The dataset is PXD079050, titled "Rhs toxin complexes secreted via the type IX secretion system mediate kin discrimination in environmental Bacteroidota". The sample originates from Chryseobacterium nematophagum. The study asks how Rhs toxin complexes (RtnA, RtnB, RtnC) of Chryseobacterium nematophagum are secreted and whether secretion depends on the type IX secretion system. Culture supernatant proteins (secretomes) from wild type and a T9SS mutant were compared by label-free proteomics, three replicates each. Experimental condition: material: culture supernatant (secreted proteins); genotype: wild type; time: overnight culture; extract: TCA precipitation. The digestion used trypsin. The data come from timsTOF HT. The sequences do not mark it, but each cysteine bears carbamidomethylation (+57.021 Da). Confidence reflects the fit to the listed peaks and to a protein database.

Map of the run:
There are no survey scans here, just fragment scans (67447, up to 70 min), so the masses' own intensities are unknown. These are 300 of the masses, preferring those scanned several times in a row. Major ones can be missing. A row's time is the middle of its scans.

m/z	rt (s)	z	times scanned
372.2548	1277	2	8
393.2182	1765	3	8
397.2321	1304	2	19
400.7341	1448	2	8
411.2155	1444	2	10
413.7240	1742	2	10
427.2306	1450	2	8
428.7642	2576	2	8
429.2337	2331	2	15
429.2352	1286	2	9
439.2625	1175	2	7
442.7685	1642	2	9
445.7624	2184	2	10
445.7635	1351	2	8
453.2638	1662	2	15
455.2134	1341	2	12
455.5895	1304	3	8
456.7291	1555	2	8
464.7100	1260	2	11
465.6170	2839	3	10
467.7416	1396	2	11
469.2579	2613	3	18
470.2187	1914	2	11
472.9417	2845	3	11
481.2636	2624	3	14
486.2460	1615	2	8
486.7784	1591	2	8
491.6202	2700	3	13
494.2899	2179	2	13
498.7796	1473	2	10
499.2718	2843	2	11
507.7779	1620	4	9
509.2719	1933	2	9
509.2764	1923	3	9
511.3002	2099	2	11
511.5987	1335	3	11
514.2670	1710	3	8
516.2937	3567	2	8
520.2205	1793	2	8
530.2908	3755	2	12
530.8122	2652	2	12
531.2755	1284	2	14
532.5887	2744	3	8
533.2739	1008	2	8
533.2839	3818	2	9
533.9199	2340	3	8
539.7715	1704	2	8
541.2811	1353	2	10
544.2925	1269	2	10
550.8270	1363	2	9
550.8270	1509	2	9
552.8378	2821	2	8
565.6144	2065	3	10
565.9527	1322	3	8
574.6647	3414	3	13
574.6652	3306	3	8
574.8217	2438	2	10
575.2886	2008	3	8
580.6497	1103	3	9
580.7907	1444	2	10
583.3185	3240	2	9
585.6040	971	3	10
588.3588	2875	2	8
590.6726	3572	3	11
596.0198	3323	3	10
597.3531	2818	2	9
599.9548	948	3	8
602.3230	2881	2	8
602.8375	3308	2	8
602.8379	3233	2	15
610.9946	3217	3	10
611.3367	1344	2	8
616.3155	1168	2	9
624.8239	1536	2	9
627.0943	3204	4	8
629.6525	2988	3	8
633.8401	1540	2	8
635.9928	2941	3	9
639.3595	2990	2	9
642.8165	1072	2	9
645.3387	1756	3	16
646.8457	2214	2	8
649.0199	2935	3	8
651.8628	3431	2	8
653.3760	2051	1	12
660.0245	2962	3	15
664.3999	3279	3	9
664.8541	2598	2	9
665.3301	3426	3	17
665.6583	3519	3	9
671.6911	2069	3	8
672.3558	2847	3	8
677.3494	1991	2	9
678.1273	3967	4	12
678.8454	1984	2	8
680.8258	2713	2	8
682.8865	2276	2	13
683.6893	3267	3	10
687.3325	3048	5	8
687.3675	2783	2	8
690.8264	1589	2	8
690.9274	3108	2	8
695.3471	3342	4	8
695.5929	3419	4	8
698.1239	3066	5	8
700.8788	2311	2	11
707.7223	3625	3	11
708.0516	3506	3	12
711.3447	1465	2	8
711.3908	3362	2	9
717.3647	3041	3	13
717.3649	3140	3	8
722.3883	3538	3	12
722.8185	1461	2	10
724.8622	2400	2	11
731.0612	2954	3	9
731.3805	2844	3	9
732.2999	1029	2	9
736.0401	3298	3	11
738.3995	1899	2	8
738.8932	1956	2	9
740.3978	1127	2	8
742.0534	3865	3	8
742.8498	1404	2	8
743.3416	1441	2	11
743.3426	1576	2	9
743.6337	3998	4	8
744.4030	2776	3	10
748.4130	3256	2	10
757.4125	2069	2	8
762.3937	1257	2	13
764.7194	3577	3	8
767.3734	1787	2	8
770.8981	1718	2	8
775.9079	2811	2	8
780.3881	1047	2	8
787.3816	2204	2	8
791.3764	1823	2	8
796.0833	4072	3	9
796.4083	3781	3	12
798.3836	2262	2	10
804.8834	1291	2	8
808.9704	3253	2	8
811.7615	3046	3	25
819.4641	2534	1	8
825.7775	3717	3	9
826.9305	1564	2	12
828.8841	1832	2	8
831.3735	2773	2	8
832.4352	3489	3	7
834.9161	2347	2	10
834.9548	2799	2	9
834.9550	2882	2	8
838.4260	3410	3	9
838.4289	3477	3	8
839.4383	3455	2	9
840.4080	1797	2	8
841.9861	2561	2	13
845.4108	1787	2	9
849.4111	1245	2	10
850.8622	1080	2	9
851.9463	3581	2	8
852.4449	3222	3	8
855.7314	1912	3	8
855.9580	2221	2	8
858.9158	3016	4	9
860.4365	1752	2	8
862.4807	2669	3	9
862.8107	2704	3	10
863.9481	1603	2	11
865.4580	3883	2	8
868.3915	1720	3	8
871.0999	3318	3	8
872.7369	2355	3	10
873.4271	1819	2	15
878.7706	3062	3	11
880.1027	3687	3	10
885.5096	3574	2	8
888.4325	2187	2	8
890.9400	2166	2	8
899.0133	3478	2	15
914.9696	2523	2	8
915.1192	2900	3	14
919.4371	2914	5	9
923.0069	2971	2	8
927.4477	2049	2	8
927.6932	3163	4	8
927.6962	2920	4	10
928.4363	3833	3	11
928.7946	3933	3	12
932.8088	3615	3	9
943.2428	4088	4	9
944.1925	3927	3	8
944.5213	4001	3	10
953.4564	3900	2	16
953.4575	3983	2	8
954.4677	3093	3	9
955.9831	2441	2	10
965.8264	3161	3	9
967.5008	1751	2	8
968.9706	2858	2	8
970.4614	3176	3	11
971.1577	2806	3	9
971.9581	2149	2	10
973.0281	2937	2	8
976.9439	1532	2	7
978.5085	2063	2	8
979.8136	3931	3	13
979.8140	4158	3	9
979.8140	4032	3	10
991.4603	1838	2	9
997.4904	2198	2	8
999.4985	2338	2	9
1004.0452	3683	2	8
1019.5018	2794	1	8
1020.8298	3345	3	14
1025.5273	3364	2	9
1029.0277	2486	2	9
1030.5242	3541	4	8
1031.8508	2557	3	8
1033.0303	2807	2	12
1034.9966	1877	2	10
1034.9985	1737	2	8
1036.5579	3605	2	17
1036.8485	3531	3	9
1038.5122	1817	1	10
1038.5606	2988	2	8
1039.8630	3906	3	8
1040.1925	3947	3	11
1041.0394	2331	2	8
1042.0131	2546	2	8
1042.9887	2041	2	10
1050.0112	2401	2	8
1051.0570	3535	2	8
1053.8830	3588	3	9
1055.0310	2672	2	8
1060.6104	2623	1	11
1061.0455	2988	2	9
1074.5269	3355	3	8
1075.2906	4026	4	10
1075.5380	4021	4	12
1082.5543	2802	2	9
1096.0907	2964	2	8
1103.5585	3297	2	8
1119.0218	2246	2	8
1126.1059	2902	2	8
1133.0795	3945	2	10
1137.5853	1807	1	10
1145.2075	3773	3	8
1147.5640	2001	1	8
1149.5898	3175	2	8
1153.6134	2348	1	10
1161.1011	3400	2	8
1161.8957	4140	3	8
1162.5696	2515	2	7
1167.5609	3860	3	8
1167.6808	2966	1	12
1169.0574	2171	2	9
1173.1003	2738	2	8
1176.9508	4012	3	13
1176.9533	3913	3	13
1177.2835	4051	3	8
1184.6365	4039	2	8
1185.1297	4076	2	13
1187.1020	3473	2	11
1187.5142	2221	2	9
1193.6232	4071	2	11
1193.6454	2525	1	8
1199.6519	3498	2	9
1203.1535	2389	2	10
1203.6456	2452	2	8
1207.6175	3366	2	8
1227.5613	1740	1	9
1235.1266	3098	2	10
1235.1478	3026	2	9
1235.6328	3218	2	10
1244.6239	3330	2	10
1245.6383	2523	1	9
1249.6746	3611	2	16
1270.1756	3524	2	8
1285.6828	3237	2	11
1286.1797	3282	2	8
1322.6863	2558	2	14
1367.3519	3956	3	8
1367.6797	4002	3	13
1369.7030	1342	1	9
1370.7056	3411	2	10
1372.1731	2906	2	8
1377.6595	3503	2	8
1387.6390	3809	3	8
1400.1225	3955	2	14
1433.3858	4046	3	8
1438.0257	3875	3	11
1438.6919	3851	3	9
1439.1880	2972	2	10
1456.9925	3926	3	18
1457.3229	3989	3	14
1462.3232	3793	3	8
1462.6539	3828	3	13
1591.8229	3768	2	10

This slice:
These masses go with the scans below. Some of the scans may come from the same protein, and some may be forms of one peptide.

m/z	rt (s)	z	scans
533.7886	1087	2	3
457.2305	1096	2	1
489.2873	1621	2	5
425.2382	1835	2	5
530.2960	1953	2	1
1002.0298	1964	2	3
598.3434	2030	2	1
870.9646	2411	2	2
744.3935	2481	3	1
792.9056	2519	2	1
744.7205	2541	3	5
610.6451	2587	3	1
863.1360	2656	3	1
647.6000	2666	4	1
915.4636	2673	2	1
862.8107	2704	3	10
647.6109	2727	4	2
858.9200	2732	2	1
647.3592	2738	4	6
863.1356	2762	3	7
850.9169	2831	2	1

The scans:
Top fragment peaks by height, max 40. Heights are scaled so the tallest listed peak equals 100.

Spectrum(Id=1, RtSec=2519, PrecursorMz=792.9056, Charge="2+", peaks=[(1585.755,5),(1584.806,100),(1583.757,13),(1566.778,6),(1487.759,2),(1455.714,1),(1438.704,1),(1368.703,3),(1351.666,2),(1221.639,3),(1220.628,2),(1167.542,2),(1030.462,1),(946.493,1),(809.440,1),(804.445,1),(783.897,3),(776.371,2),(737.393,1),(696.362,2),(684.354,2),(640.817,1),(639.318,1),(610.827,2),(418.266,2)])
Assignments: {"418.266": "y4", "696.362": "y6 +YD", "809.440": "y7 +I", "946.493": "y8 +H", "1487.759": "y13", "639.318": "b6", "776.371": "b7 +H", "1167.542": "b10 +IYD", "640.817": "b11^2 +L", "1351.666": "b12 +A", "1438.704": "b13 +S", "783.897": "prec-H2O^2", "1584.806": "prec"}
Shortlist: {"PGEQNLHIYDLASK": "probable"}
Source protein: T9SS C-terminal target domain-containing protein (D1632_00030, A0A3M7LGI3)

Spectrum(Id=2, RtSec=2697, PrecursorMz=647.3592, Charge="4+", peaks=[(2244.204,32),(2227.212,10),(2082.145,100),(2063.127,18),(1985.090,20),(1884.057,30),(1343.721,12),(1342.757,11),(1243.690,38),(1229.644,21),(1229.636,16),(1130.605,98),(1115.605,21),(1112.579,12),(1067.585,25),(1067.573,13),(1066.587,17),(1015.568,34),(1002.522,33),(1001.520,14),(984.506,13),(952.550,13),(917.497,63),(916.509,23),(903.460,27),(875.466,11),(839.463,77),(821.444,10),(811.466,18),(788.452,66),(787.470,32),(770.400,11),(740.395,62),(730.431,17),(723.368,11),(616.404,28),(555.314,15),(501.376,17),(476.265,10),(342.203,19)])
Assignments: {"501.376": "y4", "616.404": "y5 +D", "787.470": "y7 +GN", "916.509": "y8 +E", "1130.605": "y10 +N(deam)V", "1243.690": "y11 +I", "1342.757": "y12 +V", "1884.057": "y17", "1985.090": "y18 +T", "2082.145": "y19 +P", "342.203": "b3 +LDI", "1343.721": "b12", "2227.212": "y20-H2O", "555.314": "internal-PTKVE"}
Shortlist: {"LDIYPTKVEGQVIN(deam)VEGNDKILK": "possible", "LDIYPTKVEGQVINVEGN(deam)DKILK": "possible"}
Source protein: T9SS C-terminal target domain-containing protein (D1632_00030, A0A3M7LGI3)

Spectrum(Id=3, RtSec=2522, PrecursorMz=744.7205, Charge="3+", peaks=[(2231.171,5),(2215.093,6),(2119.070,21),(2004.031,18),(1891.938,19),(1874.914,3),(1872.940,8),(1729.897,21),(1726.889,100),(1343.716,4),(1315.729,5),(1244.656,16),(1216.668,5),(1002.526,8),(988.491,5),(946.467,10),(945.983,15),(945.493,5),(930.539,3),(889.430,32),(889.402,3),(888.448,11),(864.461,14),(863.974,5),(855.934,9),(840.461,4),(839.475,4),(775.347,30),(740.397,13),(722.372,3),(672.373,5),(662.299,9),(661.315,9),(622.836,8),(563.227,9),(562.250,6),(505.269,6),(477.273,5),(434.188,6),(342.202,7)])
Assignments: {"434.188": "y4", "563.227": "y5 +E", "662.299": "y6 +V", "889.430": "y8 +IN", "988.491": "y9 +V", "864.461": "y16^2", "945.983": "y17^2 +Y", "2004.031": "y18 +I", "1002.526": "y18^2", "2119.070": "y19 +D", "342.202": "b3 +LDI", "505.269": "b4 +Y", "930.539": "b8", "1244.656": "b11 +EGQ", "622.836": "b11^2", "1343.716": "b12 +V", "672.373": "b12^2", "855.934": "y16-NH3^2", "1872.940": "y17-H2O", "477.273": "a4", "1216.668": "a11", "1315.729": "a12"}
Shortlist: {"LDIYPTKVEGQVINVEGN(deam)DK": "likely", "LDIYPTKVEGQVIN(deam)VEGNDK": "unlikely"}
Source protein: T9SS C-terminal target domain-containing protein (D1632_00030, A0A3M7LGI3)

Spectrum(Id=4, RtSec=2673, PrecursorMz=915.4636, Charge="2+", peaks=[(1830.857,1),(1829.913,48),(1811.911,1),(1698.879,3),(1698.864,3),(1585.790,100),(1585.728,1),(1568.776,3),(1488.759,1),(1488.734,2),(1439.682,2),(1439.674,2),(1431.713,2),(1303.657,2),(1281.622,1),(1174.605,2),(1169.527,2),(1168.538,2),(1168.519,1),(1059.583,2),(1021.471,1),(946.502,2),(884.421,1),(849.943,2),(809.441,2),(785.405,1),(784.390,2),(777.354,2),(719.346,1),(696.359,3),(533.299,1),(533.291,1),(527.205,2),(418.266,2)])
Against scan 1, the neutral mass is about 245.12 Da heavier. Recurring here: scan 1's y4, y6, y7 and y8. Shifted by that mass: that scan's b6 to 884.421 (b8 here), b7 to 1021.471 (b9 here).
Assignments: {"418.266": "y4", "533.291": "y5 +D", "696.359": "y6 +Y", "809.441": "y7 +I", "946.502": "y8 +H", "1059.583": "y9 +L", "1174.605": "y10 +N(deam)", "1431.713": "y12 +EQ", "1488.734": "y13 +G", "1585.790": "y14 +P", "1698.864": "y15 +L", "849.943": "y15^2", "884.421": "b8", "1021.471": "b9 +H", "1568.776": "y14-NH3", "784.390": "y14-H2O^2", "1829.913": "prec"}
Shortlist: {"MLPGEQN(deam)LHIYDLASK": "probable", "MLPGEQ(deam)NLHIYDLASK": "unlikely"}
Source protein: T9SS C-terminal target domain-containing protein (D1632_00030, A0A3M7LGI3)

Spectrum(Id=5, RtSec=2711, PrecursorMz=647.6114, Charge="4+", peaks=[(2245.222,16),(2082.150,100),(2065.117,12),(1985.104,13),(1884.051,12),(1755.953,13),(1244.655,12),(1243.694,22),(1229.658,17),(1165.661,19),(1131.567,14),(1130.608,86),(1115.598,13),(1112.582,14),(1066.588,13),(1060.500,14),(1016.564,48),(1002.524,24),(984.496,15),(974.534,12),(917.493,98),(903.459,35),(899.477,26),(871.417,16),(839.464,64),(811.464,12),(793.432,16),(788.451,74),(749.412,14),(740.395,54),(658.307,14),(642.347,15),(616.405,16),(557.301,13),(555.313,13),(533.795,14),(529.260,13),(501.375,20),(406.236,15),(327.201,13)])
Assignments: {"501.375": "y4", "616.405": "y5 +D", "788.451": "y7 +GN(deam)", "917.493": "y8 +E", "1016.564": "y9 +V", "1130.608": "y10 +N", "1243.694": "y11 +I", "1755.953": "y16", "1884.051": "y17 +K", "1985.104": "y18 +T", "2082.150": "y19 +P", "2245.222": "y20 +Y", "1244.655": "b11", "899.477": "y8-H2O", "557.301": "y10-NH3^2", "2065.117": "y19-NH3", "327.201": "internal-PTK", "555.313": "internal-PTKVE"}
Shortlist: {"LDIYPTKVEGQVINVEGN(deam)DKILK isolated at M+1": "probable"}
Source protein: T9SS C-terminal target domain-containing protein (D1632_00030, A0A3M7LGI3)

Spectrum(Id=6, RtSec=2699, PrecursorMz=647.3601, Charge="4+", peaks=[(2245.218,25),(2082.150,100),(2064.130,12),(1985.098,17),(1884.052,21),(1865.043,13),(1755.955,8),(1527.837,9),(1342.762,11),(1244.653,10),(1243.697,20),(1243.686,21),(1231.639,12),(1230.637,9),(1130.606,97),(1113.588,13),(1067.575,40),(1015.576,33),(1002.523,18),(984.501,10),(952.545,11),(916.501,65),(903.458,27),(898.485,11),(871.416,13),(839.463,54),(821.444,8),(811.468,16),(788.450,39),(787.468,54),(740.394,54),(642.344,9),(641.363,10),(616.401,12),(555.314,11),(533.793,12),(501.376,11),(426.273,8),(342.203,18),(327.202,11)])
Assignments: {"501.376": "y4", "616.401": "y5 +D", "787.468": "y7 +GN", "916.501": "y8 +E", "1015.576": "y9 +V", "1130.606": "y10 +N(deam)", "1243.686": "y11 +I", "1342.762": "y12 +V", "1527.837": "y14 +GQ", "1755.955": "y16 +VE", "1884.052": "y17 +K", "1985.098": "y18 +T", "2082.150": "y19 +P", "2245.218": "y20 +Y", "342.203": "b3 +LDI", "1244.653": "b11", "898.485": "y8-H2O", "1113.588": "y10-NH3", "2064.130": "y19-H2O", "327.202": "internal-PTK", "426.273": "internal-PTKV", "555.314": "internal-PTKVE"}
Shortlist: {"LDIYPTKVEGQVIN(deam)VEGNDKILK": "confident"}
Source protein: T9SS C-terminal target domain-containing protein (D1632_00030, A0A3M7LGI3)

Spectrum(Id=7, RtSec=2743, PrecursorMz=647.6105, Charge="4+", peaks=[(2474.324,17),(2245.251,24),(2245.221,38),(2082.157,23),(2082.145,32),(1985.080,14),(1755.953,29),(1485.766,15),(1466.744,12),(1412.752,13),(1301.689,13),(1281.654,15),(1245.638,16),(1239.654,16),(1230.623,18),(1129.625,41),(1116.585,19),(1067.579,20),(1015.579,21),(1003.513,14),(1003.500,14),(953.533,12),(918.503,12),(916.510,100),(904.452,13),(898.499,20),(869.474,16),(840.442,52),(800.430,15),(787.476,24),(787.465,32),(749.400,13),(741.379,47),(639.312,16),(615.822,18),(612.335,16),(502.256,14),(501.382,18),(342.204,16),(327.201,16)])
Assignments: {"501.382": "y4", "787.465": "y7 +GND", "916.510": "y8 +E", "1015.579": "y9 +V", "1129.625": "y10 +N", "1755.953": "y16", "1985.080": "y18 +TK", "2082.145": "y19 +P", "2245.221": "y20 +Y", "342.204": "b3 +LDI", "1116.585": "b10", "1245.638": "b11 +Q(deam)", "898.499": "y8-H2O", "869.474": "y16-H2O^2", "327.201": "internal-PTK", "612.335": "internal-PTKVEG"}
Shortlist: {"LDIYPTKVEGQ(deam)VINVEGNDKILK isolated at M+1": "probable"}
Source protein: T9SS C-terminal target domain-containing protein (D1632_00030, A0A3M7LGI3)

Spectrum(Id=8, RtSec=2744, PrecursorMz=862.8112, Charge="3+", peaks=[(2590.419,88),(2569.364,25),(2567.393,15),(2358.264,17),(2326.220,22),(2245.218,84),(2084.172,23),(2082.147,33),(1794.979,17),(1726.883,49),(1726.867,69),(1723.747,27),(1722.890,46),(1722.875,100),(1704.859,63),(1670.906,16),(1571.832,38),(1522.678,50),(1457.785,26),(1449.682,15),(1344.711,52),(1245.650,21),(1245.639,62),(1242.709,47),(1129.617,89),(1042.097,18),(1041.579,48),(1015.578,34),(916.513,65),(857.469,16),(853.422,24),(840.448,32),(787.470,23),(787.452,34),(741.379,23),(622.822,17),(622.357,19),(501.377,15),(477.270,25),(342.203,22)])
The same neutral mass as scan 6, at another charge. A modification may sit on another residue here, which would move the fragments between the two sites. Shared peaks include scan 6's b3, y4, y7, y8, y9, y19 and y20.
Assignments: {"501.377": "y4", "787.470": "y7 +GND", "916.513": "y8 +E", "1015.578": "y9 +V", "1129.617": "y10 +N", "1242.709": "y11 +I", "2082.147": "y19", "1041.579": "y19^2", "2245.218": "y20 +Y", "342.203": "b3 +LDI", "1245.639": "b11", "1344.711": "b12 +V", "1457.785": "b13 +I", "1571.832": "b14 +N", "1670.906": "b15 +V"}
Shortlist: {"LDIYPTKVEGQ(deam)VINVEGNDKILK": "likely"}
Source protein: T9SS C-terminal target domain-containing protein (D1632_00030, A0A3M7LGI3), if the peptide is right

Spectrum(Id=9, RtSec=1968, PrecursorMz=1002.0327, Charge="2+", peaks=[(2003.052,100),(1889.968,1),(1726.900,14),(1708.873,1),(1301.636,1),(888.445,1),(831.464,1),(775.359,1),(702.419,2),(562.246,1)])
Assignments: {"562.246": "y5", "775.359": "y7 +NV", "888.445": "y8 +I", "1301.636": "y12", "1726.900": "y16", "1889.968": "y17 +Y", "702.419": "b6", "831.464": "b7 +E", "2003.052": "prec"}
Shortlist: {"IYPTKVEGQVINVEGNDK": "probable"}
Source protein: T9SS C-terminal target domain-containing protein (D1632_00030, A0A3M7LGI3)

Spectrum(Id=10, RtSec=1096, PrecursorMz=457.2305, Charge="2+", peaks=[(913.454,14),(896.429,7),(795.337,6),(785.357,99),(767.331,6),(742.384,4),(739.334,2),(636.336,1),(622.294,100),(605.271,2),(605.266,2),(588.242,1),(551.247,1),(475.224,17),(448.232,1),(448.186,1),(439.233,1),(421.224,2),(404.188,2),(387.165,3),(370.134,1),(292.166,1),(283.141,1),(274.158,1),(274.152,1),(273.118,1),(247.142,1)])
Assignments: {"404.188": "y3 +NDR", "475.224": "y4 +A", "622.294": "y5 +F", "785.357": "y6 +Y", "292.166": "b2 +KY", "439.233": "b3 +F", "739.334": "b6 +AND", "273.118": "y2-NH3", "387.165": "y3-NH3", "605.266": "y5-NH3", "274.158": "b2-H2O", "421.224": "b3-H2O", "913.454": "prec"}
Shortlist: {"KYFANDR": "confident"}
Source protein: T9SS C-terminal target domain-containing protein (D1632_00030, A0A3M7LGI3)

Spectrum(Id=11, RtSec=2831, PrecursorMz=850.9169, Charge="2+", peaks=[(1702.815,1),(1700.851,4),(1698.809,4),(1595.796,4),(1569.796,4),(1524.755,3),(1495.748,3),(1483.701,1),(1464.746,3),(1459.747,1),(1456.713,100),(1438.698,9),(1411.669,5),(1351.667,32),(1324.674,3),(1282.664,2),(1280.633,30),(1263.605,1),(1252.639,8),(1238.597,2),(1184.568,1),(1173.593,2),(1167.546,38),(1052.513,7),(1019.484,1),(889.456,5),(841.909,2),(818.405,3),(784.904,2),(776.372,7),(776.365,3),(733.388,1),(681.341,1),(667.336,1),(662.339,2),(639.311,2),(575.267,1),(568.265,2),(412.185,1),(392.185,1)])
Assignments: {"568.265": "y5", "681.341": "y6 +I", "818.405": "y7 +H", "1173.593": "y10 +QNL", "1456.713": "y13 +PGE", "1569.796": "y14 +L", "1411.669": "b12", "1524.755": "b13 +L", "1595.796": "b14 +A", "1438.698": "y13-H2O", "841.909": "prec-H2O^2", "392.185": "internal-IYD", "412.185": "internal-PGEQ", "639.311": "internal-PGEQNL"}
Shortlist: {"MLPGEQNLHIYDLAS": "confident"}
Source protein: T9SS C-terminal target domain-containing protein (D1632_00030, A0A3M7LGI3)

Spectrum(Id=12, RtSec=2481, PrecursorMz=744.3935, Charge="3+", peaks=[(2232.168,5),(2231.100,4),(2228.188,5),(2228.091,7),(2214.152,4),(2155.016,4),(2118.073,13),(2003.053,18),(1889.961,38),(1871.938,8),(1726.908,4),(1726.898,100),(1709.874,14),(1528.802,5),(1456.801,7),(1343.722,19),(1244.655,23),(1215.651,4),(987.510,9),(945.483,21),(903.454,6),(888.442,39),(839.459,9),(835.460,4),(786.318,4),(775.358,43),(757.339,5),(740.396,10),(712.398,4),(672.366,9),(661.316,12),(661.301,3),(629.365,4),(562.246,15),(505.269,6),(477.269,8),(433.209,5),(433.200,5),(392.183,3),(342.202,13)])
Compared with scan 9, the neutral mass is about 228.11 Da heavier. Shared peaks include scan 9's y5, y7, y8, y16 and y17.
Assignments: {"433.200": "y4", "562.246": "y5 +E", "661.316": "y6 +V", "775.358": "y7 +N", "888.442": "y8 +I", "987.510": "y9 +V", "1528.802": "y14", "1726.898": "y16 +PT", "1889.961": "y17 +Y", "945.483": "y17^2", "2003.053": "y18 +I", "2118.073": "y19 +D", "342.202": "b3 +LDI", "505.269": "b4 +Y", "1244.655": "b11", "1343.722": "b12 +V", "672.366": "b12^2", "1456.801": "b13 +I", "835.460": "b15^2 +NV", "1709.874": "y16-NH3", "1871.938": "y17-H2O", "477.269": "a4", "392.183": "internal-DIY"}
Shortlist: {"LDIYPTKVEGQVINVEGNDK": "confident"}
Source protein: T9SS C-terminal target domain-containing protein (D1632_00030, A0A3M7LGI3)

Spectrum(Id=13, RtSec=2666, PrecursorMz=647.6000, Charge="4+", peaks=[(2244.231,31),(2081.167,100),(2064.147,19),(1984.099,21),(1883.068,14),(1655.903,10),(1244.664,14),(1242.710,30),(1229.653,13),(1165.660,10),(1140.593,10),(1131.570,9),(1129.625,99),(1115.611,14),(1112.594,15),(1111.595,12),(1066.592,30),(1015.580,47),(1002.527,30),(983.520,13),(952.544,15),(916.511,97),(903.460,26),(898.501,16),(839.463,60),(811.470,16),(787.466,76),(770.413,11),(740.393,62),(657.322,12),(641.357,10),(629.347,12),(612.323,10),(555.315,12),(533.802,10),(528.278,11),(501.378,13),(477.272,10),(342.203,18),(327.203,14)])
Assignments: no ion series assigned
Shortlist: no peptide assigned

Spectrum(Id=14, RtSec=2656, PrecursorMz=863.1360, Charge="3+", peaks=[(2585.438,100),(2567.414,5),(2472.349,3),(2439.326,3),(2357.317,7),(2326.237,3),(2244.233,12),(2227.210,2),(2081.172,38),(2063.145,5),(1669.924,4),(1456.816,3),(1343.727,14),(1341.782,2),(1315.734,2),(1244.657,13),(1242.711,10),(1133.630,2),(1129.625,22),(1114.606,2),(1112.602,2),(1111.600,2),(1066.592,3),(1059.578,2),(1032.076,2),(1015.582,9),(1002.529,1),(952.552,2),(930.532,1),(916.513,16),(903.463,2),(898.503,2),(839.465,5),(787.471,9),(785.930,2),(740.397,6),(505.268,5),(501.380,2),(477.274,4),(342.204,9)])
Assignments: {"501.380": "y4", "787.471": "y7 +GND", "916.513": "y8 +E", "1015.582": "y9 +V", "342.204": "b3 +LDI", "505.268": "b4 +Y", "930.532": "b8", "1059.578": "b9 +E", "1244.657": "b11 +GQ", "1343.727": "b12 +V", "1456.816": "b13 +I", "898.503": "y8-H2O", "1112.602": "y10-H2O", "2227.210": "y20-H2O", "1114.606": "y20-NH3^2", "477.274": "a4", "1315.734": "a12"}
Shortlist: {"LDIYPTKVEGQVIN(deam)VEGNDKILK isolated at M+1": "probable"}
Source protein: T9SS C-terminal target domain-containing protein (D1632_00030, A0A3M7LGI3)

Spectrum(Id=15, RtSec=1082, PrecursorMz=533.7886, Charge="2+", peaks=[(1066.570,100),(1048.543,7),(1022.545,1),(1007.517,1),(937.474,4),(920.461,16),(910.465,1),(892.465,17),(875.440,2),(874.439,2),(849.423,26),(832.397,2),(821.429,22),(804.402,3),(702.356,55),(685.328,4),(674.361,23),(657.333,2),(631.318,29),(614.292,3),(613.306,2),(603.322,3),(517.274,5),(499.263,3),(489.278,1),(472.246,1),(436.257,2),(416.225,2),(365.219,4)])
Assignments: {"365.219": "y3 +FAK", "436.257": "y4 +A", "910.465": "y9", "416.225": "b4", "517.274": "b5 +T", "631.318": "b6 +N", "702.356": "b7 +A", "849.423": "b8 +F", "920.461": "b9 +A", "499.263": "b5-H2O", "613.306": "b6-H2O", "614.292": "b6-NH3", "685.328": "b7-NH3", "832.397": "b8-NH3", "489.278": "a5", "603.322": "a6", "674.361": "a7", "821.429": "a8", "892.465": "a9", "1066.570": "prec"}
Shortlist: {"RATSTNAFAK": "confident"}
Source protein: T9SS C-terminal target domain-containing protein (D1632_00030, A0A3M7LGI3)

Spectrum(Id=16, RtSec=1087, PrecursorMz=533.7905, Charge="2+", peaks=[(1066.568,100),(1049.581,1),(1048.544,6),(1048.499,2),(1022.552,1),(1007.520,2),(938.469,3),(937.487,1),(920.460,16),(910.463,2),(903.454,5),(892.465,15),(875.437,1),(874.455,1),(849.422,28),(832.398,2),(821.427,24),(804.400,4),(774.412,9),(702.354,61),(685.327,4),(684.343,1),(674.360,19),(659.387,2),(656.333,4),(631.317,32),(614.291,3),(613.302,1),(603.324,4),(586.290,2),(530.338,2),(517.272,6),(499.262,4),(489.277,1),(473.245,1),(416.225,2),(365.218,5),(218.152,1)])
The same precursor as scan 15 and at about the same time. Recurring here: that scan's b4, b5, b6, b7, b8, b9, y3 and y9.
Assignments: {"218.152": "y2 +AK", "365.218": "y3 +F", "910.463": "y9", "416.225": "b4", "517.272": "b5 +T", "631.317": "b6 +N", "702.354": "b7 +A", "849.422": "b8 +F", "920.460": "b9 +A", "499.262": "b5-H2O", "613.302": "b6-H2O", "614.291": "b6-NH3", "684.343": "b7-H2O", "685.327": "b7-NH3", "832.398": "b8-NH3", "489.277": "a5", "603.324": "a6", "674.360": "a7", "821.427": "a8", "892.465": "a9", "1066.568": "prec"}
Shortlist: {"RATSTNAFAK": "confident"}
Source protein: T9SS C-terminal target domain-containing protein (D1632_00030, A0A3M7LGI3)

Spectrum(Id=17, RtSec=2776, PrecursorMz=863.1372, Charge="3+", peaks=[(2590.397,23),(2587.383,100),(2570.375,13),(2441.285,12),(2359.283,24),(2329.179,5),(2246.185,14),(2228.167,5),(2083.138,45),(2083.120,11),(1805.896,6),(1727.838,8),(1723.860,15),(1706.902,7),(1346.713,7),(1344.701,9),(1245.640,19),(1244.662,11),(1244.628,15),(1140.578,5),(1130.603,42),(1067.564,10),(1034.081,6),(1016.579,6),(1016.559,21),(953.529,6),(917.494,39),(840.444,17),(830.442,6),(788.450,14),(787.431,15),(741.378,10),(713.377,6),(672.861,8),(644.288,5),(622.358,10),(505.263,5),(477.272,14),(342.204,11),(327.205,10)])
Relative to scan 6, this peptide measures about 0.98 Da heavier. The peaks in common include scan 6's b3 and y10. Shifted by that mass: that scan's b11 to 1245.640, y7 to 788.450, y8 to 917.494, y9 to 1016.559, y19 to 2083.120.
Assignments: {"788.450": "y7", "917.494": "y8 +E", "1016.559": "y9 +V", "1130.603": "y10 +N", "622.358": "y11^2 +I", "2083.120": "y19", "2246.185": "y20 +Y", "2359.283": "y21 +I", "342.204": "b3 +LDI", "505.263": "b4 +Y", "1245.640": "b11", "1344.701": "b12 +V", "672.861": "b12^2", "2441.285": "b22", "2228.167": "y20-H2O", "477.272": "a4", "2587.383": "prec", "327.205": "internal-PTK"}
Shortlist: {"LDIYPTKVEGQ(deam)VINVEGN(deam)DKILK": "likely"}
Source protein: T9SS C-terminal target domain-containing protein (D1632_00030, A0A3M7LGI3), if the peptide is right

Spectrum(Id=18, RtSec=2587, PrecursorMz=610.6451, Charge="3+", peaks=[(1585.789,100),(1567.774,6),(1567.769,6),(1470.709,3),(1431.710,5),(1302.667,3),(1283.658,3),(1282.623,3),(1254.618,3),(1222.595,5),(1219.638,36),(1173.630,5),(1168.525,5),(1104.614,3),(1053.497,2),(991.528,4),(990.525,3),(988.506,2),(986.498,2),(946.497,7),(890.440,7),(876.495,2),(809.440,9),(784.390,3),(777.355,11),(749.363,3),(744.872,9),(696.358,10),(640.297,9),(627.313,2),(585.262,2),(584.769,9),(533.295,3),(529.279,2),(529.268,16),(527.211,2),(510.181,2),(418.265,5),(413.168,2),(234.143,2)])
Same neutral mass as scan 4, in a different charge state. A modification may sit on another residue here, which would move the fragments between the two sites. Shared peaks include that scan's y4, y5, y6, y7, y8, y12 and y14.
Assignments: {"234.143": "y2 +SK", "418.265": "y4 +LA", "533.295": "y5 +D", "696.358": "y6 +Y", "809.440": "y7 +I", "946.497": "y8 +H", "1173.630": "y10 +NL", "1302.667": "y11 +Q(deam)", "1431.710": "y12 +E", "744.872": "y13^2 +G", "1585.789": "y14 +P", "529.268": "y14^3", "1470.709": "y13-H2O", "1567.774": "y14-H2O", "784.390": "y14-H2O^2", "413.168": "internal-PGEQ(deam)", "527.211": "internal-PGEQ(deam)N", "640.297": "internal-PGEQ(deam)NL"}
Shortlist: {"MLPGEQ(deam)NLHIYDLASK": "probable"}
Source protein: T9SS C-terminal target domain-containing protein (D1632_00030, A0A3M7LGI3)

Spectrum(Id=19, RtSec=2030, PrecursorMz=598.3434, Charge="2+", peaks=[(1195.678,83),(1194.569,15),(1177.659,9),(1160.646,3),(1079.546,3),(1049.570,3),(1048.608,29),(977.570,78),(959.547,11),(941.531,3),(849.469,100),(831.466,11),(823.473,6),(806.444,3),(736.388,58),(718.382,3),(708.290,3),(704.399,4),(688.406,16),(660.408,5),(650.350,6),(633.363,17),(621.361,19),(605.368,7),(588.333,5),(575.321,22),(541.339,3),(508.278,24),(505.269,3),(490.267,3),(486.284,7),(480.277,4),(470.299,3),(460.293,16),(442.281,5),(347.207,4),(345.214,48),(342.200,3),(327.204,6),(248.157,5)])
Assignments: {"248.157": "y2 +TK", "345.214": "y3 +P", "508.278": "y4 +Y", "621.361": "y5 +I", "736.388": "y6 +D", "849.469": "y7 +L", "977.570": "y8 +K", "1048.608": "y9 +A", "347.207": "b3 +FAK", "460.293": "b4 +L", "575.321": "b5 +D", "688.406": "b6 +I", "1049.570": "b9 +YPT", "327.204": "y3-H2O", "490.267": "y4-H2O", "718.382": "y6-H2O", "831.466": "y7-H2O", "959.547": "y8-H2O", "480.277": "y8-H2O^2", "442.281": "b4-H2O", "660.408": "a6", "1195.678": "prec", "470.299": "internal-KLDI", "505.269": "internal-LDIY"}
Shortlist: {"FAKLDIYPTK": "confident"}
Source protein: T9SS C-terminal target domain-containing protein (D1632_00030, A0A3M7LGI3)

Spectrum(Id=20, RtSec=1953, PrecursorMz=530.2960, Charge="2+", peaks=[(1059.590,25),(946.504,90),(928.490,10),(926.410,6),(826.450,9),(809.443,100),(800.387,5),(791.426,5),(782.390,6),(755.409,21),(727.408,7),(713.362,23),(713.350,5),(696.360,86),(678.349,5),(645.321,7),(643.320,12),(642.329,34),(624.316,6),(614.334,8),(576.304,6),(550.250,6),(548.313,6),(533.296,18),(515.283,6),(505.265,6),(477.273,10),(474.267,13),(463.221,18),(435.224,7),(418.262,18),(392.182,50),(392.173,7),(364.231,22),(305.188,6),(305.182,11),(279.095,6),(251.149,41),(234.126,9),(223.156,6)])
Compared with scan 1, the neutral mass is about 525.22 Da lighter. The peaks in common include that scan's y4, y6, y7 and y8. Shifted by that mass: scan 1's b7 to 251.149 (b2 here), b10 to 642.329 (b5 here), b12 to 826.450 (b7 here).
Assignments: {"305.182": "y3 +ASK", "418.262": "y4 +L", "533.296": "y5 +D", "696.360": "y6 +Y", "809.443": "y7 +I", "946.504": "y8 +H", "251.149": "b2 +LH", "364.231": "b3 +I", "642.329": "b5 +YD", "755.409": "b6 +L", "826.450": "b7 +A", "515.283": "y5-H2O", "678.349": "y6-H2O", "791.426": "y7-H2O", "928.490": "y8-H2O", "624.316": "b5-H2O", "223.156": "a2", "614.334": "a5", "1059.590": "prec", "392.182": "internal-IYD", "463.221": "internal-YDLA", "505.265": "internal-IYDL"}
Shortlist: {"LHIYDLASK": "confident"}
Source protein: T9SS C-terminal target domain-containing protein (D1632_00030, A0A3M7LGI3)

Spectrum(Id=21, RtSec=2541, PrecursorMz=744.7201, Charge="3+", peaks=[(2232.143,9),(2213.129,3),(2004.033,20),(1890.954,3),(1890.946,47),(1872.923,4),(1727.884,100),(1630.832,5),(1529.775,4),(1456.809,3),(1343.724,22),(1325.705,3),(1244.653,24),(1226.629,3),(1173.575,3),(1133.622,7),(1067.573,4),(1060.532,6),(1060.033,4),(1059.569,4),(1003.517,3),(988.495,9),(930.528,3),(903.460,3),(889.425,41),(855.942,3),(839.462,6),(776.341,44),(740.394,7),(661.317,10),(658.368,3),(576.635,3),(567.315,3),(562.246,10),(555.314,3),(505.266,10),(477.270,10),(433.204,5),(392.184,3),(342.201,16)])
Relative to scan 12, the neutral mass is about 0.98 Da heavier. The peaks in common include that scan's b3, b4, b11, b12, b13, y4, y5 and y6. Shifted by that mass: that scan's y7 to 776.341, y8 to 889.425, y9 to 988.495, y14 to 1529.775, y16 to 1727.884.
Assignments: {"433.204": "y4", "562.246": "y5 +E", "661.317": "y6 +V", "776.341": "y7 +N(deam)", "889.425": "y8 +I", "988.495": "y9 +V", "1173.575": "y11 +GQ", "1529.775": "y14 +KVE", "1630.832": "y15 +T", "1727.884": "y16 +P", "1890.946": "y17 +Y", "2004.033": "y18 +I", "1060.033": "y19^2 +D", "342.201": "b3 +LDI", "505.266": "b4 +Y", "930.528": "b8", "1059.569": "b9 +E", "1244.653": "b11 +GQ", "1343.724": "b12 +V", "1456.809": "b13 +I", "1872.923": "y17-H2O", "1226.629": "b11-H2O", "1325.705": "b12-H2O", "477.270": "a4", "2232.143": "prec", "392.184": "internal-DIY", "555.314": "internal-PTKVE", "1060.532": "y19^2 13C"}
Shortlist: {"LDIYPTKVEGQVIN(deam)VEGNDK": "confident"}
Source protein: T9SS C-terminal target domain-containing protein (D1632_00030, A0A3M7LGI3)

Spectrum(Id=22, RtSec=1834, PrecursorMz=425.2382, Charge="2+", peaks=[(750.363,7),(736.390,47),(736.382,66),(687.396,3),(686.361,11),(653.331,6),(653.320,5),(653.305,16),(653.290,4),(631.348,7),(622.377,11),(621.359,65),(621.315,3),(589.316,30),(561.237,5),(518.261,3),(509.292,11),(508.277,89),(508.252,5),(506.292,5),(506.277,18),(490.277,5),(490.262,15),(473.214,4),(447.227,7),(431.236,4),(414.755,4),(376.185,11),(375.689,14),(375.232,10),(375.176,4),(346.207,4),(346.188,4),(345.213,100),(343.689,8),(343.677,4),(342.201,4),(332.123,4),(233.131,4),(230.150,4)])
Relative to scan 19, the neutral mass is about 346.21 Da lighter. Recurring here: that scan's y3, y4, y5 and y6. Moved by the same mass: scan 19's b6 to 342.201 (b3 here).
Assignments: {"345.213": "y3 +PTK", "508.277": "y4 +Y", "621.359": "y5 +I", "736.390": "y6 +D", "342.201": "b3 +LDI", "230.150": "y2-H2O", "490.262": "y4-H2O"}
Shortlist: {"LDIYPTK": "confident"}
Source protein: T9SS C-terminal target domain-containing protein (D1632_00030, A0A3M7LGI3)

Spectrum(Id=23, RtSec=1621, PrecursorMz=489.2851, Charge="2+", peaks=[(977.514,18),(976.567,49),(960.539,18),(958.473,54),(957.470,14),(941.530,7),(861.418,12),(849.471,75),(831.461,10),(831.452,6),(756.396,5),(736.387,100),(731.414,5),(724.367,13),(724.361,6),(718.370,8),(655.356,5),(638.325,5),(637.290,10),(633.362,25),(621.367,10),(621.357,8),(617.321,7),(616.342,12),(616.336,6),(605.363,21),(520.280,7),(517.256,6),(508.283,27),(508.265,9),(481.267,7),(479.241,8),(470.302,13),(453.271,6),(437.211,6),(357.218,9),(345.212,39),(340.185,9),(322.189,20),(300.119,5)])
Relative to scan 22, the neutral mass is about 128.09 Da heavier. Recurring here: scan 22's y3, y4, y5 and y6. Shifted by that mass: scan 22's b3 to 470.302 (b4 here).
Assignments: {"345.212": "y3 +PTK", "508.283": "y4 +Y", "621.357": "y5 +I", "736.387": "y6 +D", "849.471": "y7 +L", "357.218": "b3 +KLD", "470.302": "b4 +I", "633.362": "b5 +Y", "831.461": "b7 +PT", "718.370": "y6-H2O", "340.185": "b3-NH3", "453.271": "b4-NH3", "616.336": "b5-NH3", "605.363": "a5"}
Shortlist: {"KLDIYPTK": "confident"}
Source protein: T9SS C-terminal target domain-containing protein (D1632_00030, A0A3M7LGI3)

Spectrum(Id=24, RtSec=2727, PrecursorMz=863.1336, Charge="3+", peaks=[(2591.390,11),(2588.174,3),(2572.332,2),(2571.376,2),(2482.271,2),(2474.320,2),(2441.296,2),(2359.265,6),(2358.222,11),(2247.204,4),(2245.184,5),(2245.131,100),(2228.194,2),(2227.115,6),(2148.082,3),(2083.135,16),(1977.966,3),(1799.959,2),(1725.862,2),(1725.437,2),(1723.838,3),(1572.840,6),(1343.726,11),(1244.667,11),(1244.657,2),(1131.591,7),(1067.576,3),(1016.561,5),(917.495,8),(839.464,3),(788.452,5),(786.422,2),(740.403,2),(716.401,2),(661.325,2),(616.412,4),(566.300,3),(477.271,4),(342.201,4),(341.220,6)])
Against scan 6, the neutral mass is about 0.97 Da heavier. Shared peaks include that scan's b3, b11 and y5. Moved by the same mass: that scan's y7 to 788.452, y9 to 1016.561, y10 to 1131.591, y11 to 1244.667, y19 to 2083.135.
Assignments: {"616.412": "y5", "788.452": "y7 +GN(deam)", "917.495": "y8 +E", "1016.561": "y9 +V", "1131.591": "y10 +N(deam)", "566.300": "y10^2", "1244.667": "y11 +I", "2083.135": "y19", "2359.265": "y21 +IY", "2474.320": "y22 +D", "342.201": "b3 +LDI", "1244.657": "b11", "1343.726": "b12 +V", "786.422": "b14^2 +IN(deam)", "1799.959": "b16 +VE", "2441.296": "b22", "2228.194": "y20-H2O", "341.220": "internal-QVI"}
Shortlist: {"LDIYPTKVEGQVIN(deam)VEGN(deam)DKILK": "confident"}
Source protein: T9SS C-terminal target domain-containing protein (D1632_00030, A0A3M7LGI3)

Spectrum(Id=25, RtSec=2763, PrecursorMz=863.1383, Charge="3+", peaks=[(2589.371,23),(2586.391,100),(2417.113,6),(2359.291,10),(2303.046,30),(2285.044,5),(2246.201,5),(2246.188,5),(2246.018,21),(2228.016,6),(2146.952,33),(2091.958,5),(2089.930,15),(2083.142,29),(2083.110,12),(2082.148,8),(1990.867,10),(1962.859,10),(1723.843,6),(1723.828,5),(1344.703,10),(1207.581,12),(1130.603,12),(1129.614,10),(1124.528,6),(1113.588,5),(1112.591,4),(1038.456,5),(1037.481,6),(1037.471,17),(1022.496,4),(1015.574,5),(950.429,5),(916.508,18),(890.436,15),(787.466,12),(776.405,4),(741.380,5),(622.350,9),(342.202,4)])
Same precursor as scan 24. A modification may sit on another residue here, which would move the fragments between the two sites. The peaks in common include that scan's b3, y19 and y21.
Assignments: {"787.466": "y7", "916.508": "y8 +E", "1015.574": "y9 +V", "1130.603": "y10 +N(deam)", "622.350": "y11^2 +I", "2083.142": "y19", "2246.188": "y20 +Y", "2359.291": "y21 +I", "342.202": "b3 +LDI", "1344.703": "b12", "1112.591": "y10-H2O", "1113.588": "y10-H2O 13C"}
Shortlist: {"LDIYPTKVEGQ(deam)VIN(deam)VEGNDKILK": "likely", "LDIYPTKVEGQVIN(deam)VEGNDKILK isolated at M+1": "unlikely", "LDIYPTKVEGQ(deam)VINVEGNDKILK isolated at M+1": "unlikely"}
Source protein: T9SS C-terminal target domain-containing protein (D1632_00030, A0A3M7LGI3), if the peptide is right

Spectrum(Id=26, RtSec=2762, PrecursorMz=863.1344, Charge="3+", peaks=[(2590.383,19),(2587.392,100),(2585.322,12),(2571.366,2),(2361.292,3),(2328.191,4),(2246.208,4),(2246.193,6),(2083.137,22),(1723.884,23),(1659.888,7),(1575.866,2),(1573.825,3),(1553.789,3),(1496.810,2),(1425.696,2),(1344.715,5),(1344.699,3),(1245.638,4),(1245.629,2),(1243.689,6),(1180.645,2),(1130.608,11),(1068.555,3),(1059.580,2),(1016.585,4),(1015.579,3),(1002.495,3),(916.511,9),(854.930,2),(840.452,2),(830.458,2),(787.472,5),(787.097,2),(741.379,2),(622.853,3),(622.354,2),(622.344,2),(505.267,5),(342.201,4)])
Against scan 6, this peptide measures about 0.97 Da heavier. Recurring here: scan 6's b3, y7, y8, y9, y10 and y11. Moved by the same mass: that scan's b11 to 1245.638, y19 to 2083.137, y20 to 2246.193.
Assignments: {"787.472": "y7", "916.511": "y8 +E", "1015.579": "y9 +V", "1130.608": "y10 +N(deam)", "1243.689": "y11 +I", "622.344": "y11^2", "2083.137": "y19", "2246.193": "y20 +Y", "787.097": "y21^3 +I", "342.201": "b3 +LDI", "505.267": "b4 +Y", "1059.580": "b9", "1245.638": "b11 +GQ(deam)", "1344.699": "b12 +V", "2328.191": "b21", "2587.392": "prec"}
Shortlist: {"LDIYPTKVEGQ(deam)VIN(deam)VEGNDKILK": "probable"}
Source protein: T9SS C-terminal target domain-containing protein (D1632_00030, A0A3M7LGI3)

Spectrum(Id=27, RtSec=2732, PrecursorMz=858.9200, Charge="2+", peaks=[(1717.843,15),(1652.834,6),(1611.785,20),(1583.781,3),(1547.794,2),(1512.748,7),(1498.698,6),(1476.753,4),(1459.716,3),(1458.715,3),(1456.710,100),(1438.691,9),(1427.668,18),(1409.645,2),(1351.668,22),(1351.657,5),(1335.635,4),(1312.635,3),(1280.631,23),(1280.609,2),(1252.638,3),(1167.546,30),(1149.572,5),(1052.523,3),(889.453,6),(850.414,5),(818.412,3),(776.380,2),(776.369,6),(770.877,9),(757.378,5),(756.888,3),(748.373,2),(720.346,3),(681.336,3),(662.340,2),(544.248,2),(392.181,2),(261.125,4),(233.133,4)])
Compared with scan 11, this peptide measures about 16.01 Da heavier. Recurring here: scan 11's y6, y7 and y13. Shifted by that mass: that scan's b12 to 1427.668, b14 to 1611.785.
Assignments: {"681.336": "y6", "818.412": "y7 +H", "1456.710": "y13", "261.125": "b2 +M(ox)L", "544.248": "b5 +PGE", "1149.572": "b10", "1312.635": "b11 +Y", "1427.668": "b12 +D", "770.877": "b13^2 +L", "1611.785": "b14 +A", "1438.691": "y13-H2O", "720.346": "y13-NH3^2", "1409.645": "b12-H2O", "1476.753": "b13-CH4SO", "1547.794": "b14-CH4SO", "233.133": "a2", "1583.781": "a14", "850.414": "prec-NH3^2", "392.181": "internal-IYD"}
Shortlist: {"M(ox)LPGEQNLHIYDLAS": "confident"}
Source protein: T9SS C-terminal target domain-containing protein (D1632_00030, A0A3M7LGI3)

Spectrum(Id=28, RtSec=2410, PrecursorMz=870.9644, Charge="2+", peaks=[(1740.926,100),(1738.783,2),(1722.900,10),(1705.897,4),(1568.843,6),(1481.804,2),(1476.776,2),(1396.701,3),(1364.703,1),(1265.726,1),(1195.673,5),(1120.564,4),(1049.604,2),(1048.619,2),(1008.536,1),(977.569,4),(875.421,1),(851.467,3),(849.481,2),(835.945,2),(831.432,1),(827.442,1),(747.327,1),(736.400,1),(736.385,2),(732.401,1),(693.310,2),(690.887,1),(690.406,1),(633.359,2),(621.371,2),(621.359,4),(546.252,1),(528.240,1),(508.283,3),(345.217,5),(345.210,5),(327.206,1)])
Against scan 19, the neutral mass is about 545.24 Da heavier. Shared peaks include that scan's y3, y4, y5, y6, y7, y8 and y9. Moved by the same mass: that scan's b5 to 1120.564 (b11 here).
Assignments: {"345.210": "y3 +PTK", "508.283": "y4 +Y", "621.359": "y5 +I", "736.385": "y6 +D", "849.481": "y7 +L", "977.569": "y8 +K", "1048.619": "y9 +A", "1195.673": "y10 +F", "690.887": "y12^2 +NA", "1481.804": "y13 +T", "1568.843": "y14 +S", "546.252": "b6", "693.310": "b7 +F", "1120.564": "b11", "1396.701": "b13 +IY", "327.206": "y3-H2O", "732.401": "y13-H2O^2", "528.240": "b6-H2O", "747.327": "b8-NH3", "875.421": "b9-NH3", "1740.926": "prec"}
Shortlist: {"ATSTNAFAKLDIYPTK": "confident"}
Source protein: T9SS C-terminal target domain-containing protein (D1632_00030, A0A3M7LGI3)

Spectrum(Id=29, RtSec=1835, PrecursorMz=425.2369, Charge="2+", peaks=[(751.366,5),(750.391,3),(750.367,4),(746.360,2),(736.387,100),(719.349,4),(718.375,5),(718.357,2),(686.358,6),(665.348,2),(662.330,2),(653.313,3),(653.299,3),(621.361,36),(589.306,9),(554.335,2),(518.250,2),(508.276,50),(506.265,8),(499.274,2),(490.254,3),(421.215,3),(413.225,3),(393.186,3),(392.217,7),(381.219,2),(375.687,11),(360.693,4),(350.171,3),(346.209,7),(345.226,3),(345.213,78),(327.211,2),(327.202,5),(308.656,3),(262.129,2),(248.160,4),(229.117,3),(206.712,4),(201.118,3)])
Same precursor as scan 22 and at about the same time. Shared peaks include that scan's y3, y4, y5 and y6.
Assignments: {"248.160": "y2 +TK", "345.213": "y3 +P", "508.276": "y4 +Y", "621.361": "y5 +I", "736.387": "y6 +D", "229.117": "b2 +LD", "327.202": "y3-H2O", "718.375": "y6-H2O"}
Shortlist: {"LDIYPTK": "confident"}
Source protein: T9SS C-terminal target domain-containing protein (D1632_00030, A0A3M7LGI3)

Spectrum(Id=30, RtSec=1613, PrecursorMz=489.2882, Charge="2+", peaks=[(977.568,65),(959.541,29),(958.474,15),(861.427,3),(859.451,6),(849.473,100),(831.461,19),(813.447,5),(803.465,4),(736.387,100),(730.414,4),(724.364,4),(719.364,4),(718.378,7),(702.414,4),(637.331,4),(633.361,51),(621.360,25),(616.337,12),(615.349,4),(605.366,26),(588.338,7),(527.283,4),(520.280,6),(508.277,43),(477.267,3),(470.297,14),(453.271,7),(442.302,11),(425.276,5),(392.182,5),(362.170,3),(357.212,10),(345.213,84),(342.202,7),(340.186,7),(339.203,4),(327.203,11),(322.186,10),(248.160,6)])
The same precursor as scan 23 and at about the same time. Recurring here: that scan's b4, b5, b7, y3, y4, y5, y6 and y7.
Assignments: {"248.160": "y2 +TK", "345.213": "y3 +P", "508.277": "y4 +Y", "621.360": "y5 +I", "736.387": "y6 +D", "849.473": "y7 +L", "357.212": "b3 +KLD", "470.297": "b4 +I", "633.361": "b5 +Y", "730.414": "b6 +P", "831.461": "b7 +T", "327.203": "y3-H2O", "718.378": "y6-H2O", "719.364": "y6-NH3", "339.203": "b3-H2O", "340.186": "b3-NH3", "453.271": "b4-NH3", "615.349": "b5-H2O", "616.337": "b5-NH3", "813.447": "b7-H2O", "442.302": "a4", "605.366": "a5", "702.414": "a6", "803.465": "a7", "977.568": "prec", "342.202": "internal-LDI", "362.170": "internal-YPT", "392.182": "internal-DIY"}
Shortlist: {"KLDIYPTK": "confident"}
Source protein: T9SS C-terminal target domain-containing protein (D1632_00030, A0A3M7LGI3)

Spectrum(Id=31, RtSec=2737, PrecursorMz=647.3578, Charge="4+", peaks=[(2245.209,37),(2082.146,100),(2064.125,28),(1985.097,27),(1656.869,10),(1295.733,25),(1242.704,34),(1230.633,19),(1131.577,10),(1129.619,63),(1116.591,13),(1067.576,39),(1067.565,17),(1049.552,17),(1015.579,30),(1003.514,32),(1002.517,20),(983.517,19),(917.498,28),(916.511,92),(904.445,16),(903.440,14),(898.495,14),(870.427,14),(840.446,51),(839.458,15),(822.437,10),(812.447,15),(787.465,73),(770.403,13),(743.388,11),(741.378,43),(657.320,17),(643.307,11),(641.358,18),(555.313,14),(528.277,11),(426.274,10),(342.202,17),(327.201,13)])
The same precursor as scan 6. A modification may sit on another residue here, which would move the fragments between the two sites. The peaks in common include scan 6's b3, y7, y8, y9, y18, y19 and y20.
Assignments: {"787.465": "y7", "916.511": "y8 +E", "1015.579": "y9 +V", "1129.619": "y10 +N", "1242.704": "y11 +I", "1656.869": "y15", "1985.097": "y18 +TKV", "2082.146": "y19 +P", "2245.209": "y20 +Y", "342.202": "b3 +LDI", "1116.591": "b10", "898.495": "y8-H2O", "2064.125": "y19-H2O", "327.201": "internal-PTK", "426.274": "internal-PTKV", "555.313": "internal-PTKVE"}
Shortlist: {"LDIYPTKVEGQ(deam)VINVEGNDKILK": "likely", "LDIYPTKVEGQVINVEGNDKILK isolated at M+1": "unlikely"}
Source protein: T9SS C-terminal target domain-containing protein (D1632_00030, A0A3M7LGI3)

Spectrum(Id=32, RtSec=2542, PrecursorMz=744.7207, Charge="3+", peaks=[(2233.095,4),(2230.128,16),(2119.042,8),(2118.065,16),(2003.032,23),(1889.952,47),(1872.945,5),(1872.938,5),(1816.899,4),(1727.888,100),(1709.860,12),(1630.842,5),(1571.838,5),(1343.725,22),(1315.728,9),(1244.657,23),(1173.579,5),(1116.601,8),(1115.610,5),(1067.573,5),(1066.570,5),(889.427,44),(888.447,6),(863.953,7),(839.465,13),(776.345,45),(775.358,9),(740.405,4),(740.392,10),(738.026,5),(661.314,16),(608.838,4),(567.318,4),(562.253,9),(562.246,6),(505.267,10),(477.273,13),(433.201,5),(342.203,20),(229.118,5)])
The same precursor as scan 21 and at about the same time. Recurring here: scan 21's y4, y5, y6, y7, y8, y11, y15 and y16.
Assignments: {"433.201": "y4", "562.246": "y5 +E", "661.314": "y6 +V", "776.345": "y7 +N(deam)", "889.427": "y8 +I", "1173.579": "y11 +GQV", "1630.842": "y15", "1727.888": "y16 +P", "2119.042": "y19 +DIY", "229.118": "b2 +LD", "342.203": "b3 +I", "505.267": "b4 +Y", "1116.601": "b10", "1244.657": "b11 +Q", "1343.725": "b12 +V", "1571.838": "b14 +IN(deam)", "1709.860": "y16-H2O", "1872.938": "y17-H2O", "477.273": "a4", "1315.728": "a12"}
Shortlist: {"LDIYPTKVEGQVIN(deam)VEGNDK": "confident"}
Source protein: T9SS C-terminal target domain-containing protein (D1632_00030, A0A3M7LGI3)

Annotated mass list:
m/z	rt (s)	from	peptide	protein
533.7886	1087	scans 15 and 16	RATSTNAFAK	T9SS C-terminal target domain-containing protein (A0A3M7LGI3)
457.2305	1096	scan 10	KYFANDR	T9SS C-terminal target domain-containing protein (A0A3M7LGI3)
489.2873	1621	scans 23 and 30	KLDIYPTK	T9SS C-terminal target domain-containing protein (A0A3M7LGI3)
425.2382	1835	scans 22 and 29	LDIYPTK	T9SS C-terminal target domain-containing protein (A0A3M7LGI3)
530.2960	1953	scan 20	LHIYDLASK	T9SS C-terminal target domain-containing protein (A0A3M7LGI3)
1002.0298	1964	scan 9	IYPTKVEGQVINVEGNDK	T9SS C-terminal target domain-containing protein (A0A3M7LGI3)
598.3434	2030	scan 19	FAKLDIYPTK	T9SS C-terminal target domain-containing protein (A0A3M7LGI3)
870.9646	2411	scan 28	ATSTNAFAKLDIYPTK	T9SS C-terminal target domain-containing protein (A0A3M7LGI3)
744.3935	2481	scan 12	LDIYPTKVEGQVINVEGNDK	T9SS C-terminal target domain-containing protein (A0A3M7LGI3)
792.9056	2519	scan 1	PGEQNLHIYDLASK	T9SS C-terminal target domain-containing protein (A0A3M7LGI3)
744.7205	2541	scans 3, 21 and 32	LDIYPTKVEGQVIN(deam)VEGNDK	T9SS C-terminal target domain-containing protein (A0A3M7LGI3)
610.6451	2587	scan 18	MLPGEQ(deam)NLHIYDLASK	T9SS C-terminal target domain-containing protein (A0A3M7LGI3)
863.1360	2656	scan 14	LDIYPTKVEGQVIN(deam)VEGNDKILK isolated at M+1	T9SS C-terminal target domain-containing protein (A0A3M7LGI3)
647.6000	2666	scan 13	no label	-
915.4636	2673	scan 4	MLPGEQN(deam)LHIYDLASK (site uncertain)	T9SS C-terminal target domain-containing protein (A0A3M7LGI3)
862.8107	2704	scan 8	LDIYPTKVEGQ(deam)VINVEGNDKILK (uncertain)	T9SS C-terminal target domain-containing protein (A0A3M7LGI3), if the peptide is right
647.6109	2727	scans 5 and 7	LDIYPTKVEGQVINVEGN(deam)DKILK isolated at M+1	T9SS C-terminal target domain-containing protein (A0A3M7LGI3)
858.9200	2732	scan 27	M(ox)LPGEQNLHIYDLAS	T9SS C-terminal target domain-containing protein (A0A3M7LGI3)
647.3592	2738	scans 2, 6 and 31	LDIYPTKVEGQVIN(deam)VEGNDKILK	T9SS C-terminal target domain-containing protein (A0A3M7LGI3)
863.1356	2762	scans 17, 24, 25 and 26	LDIYPTKVEGQVIN(deam)VEGN(deam)DKILK	T9SS C-terminal target domain-containing protein (A0A3M7LGI3)
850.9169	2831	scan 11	MLPGEQNLHIYDLAS	T9SS C-terminal target domain-containing protein (A0A3M7LGI3)

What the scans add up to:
- Scans 1, 2, 3, 4, 5, 6, 7, 9, 10, 11, 12, 14, 15, 16, 18, 19, 20, 21, 22, 23, 24, 26, 27, 28, 29, 30, 31 and 32: 13 peptides of T9SS C-terminal target domain-containing protein (D1632_00030, A0A3M7LGI3). These scans cover residues 273-326 of its 388 residues. Scans 8, 17 and 25 may belong here too.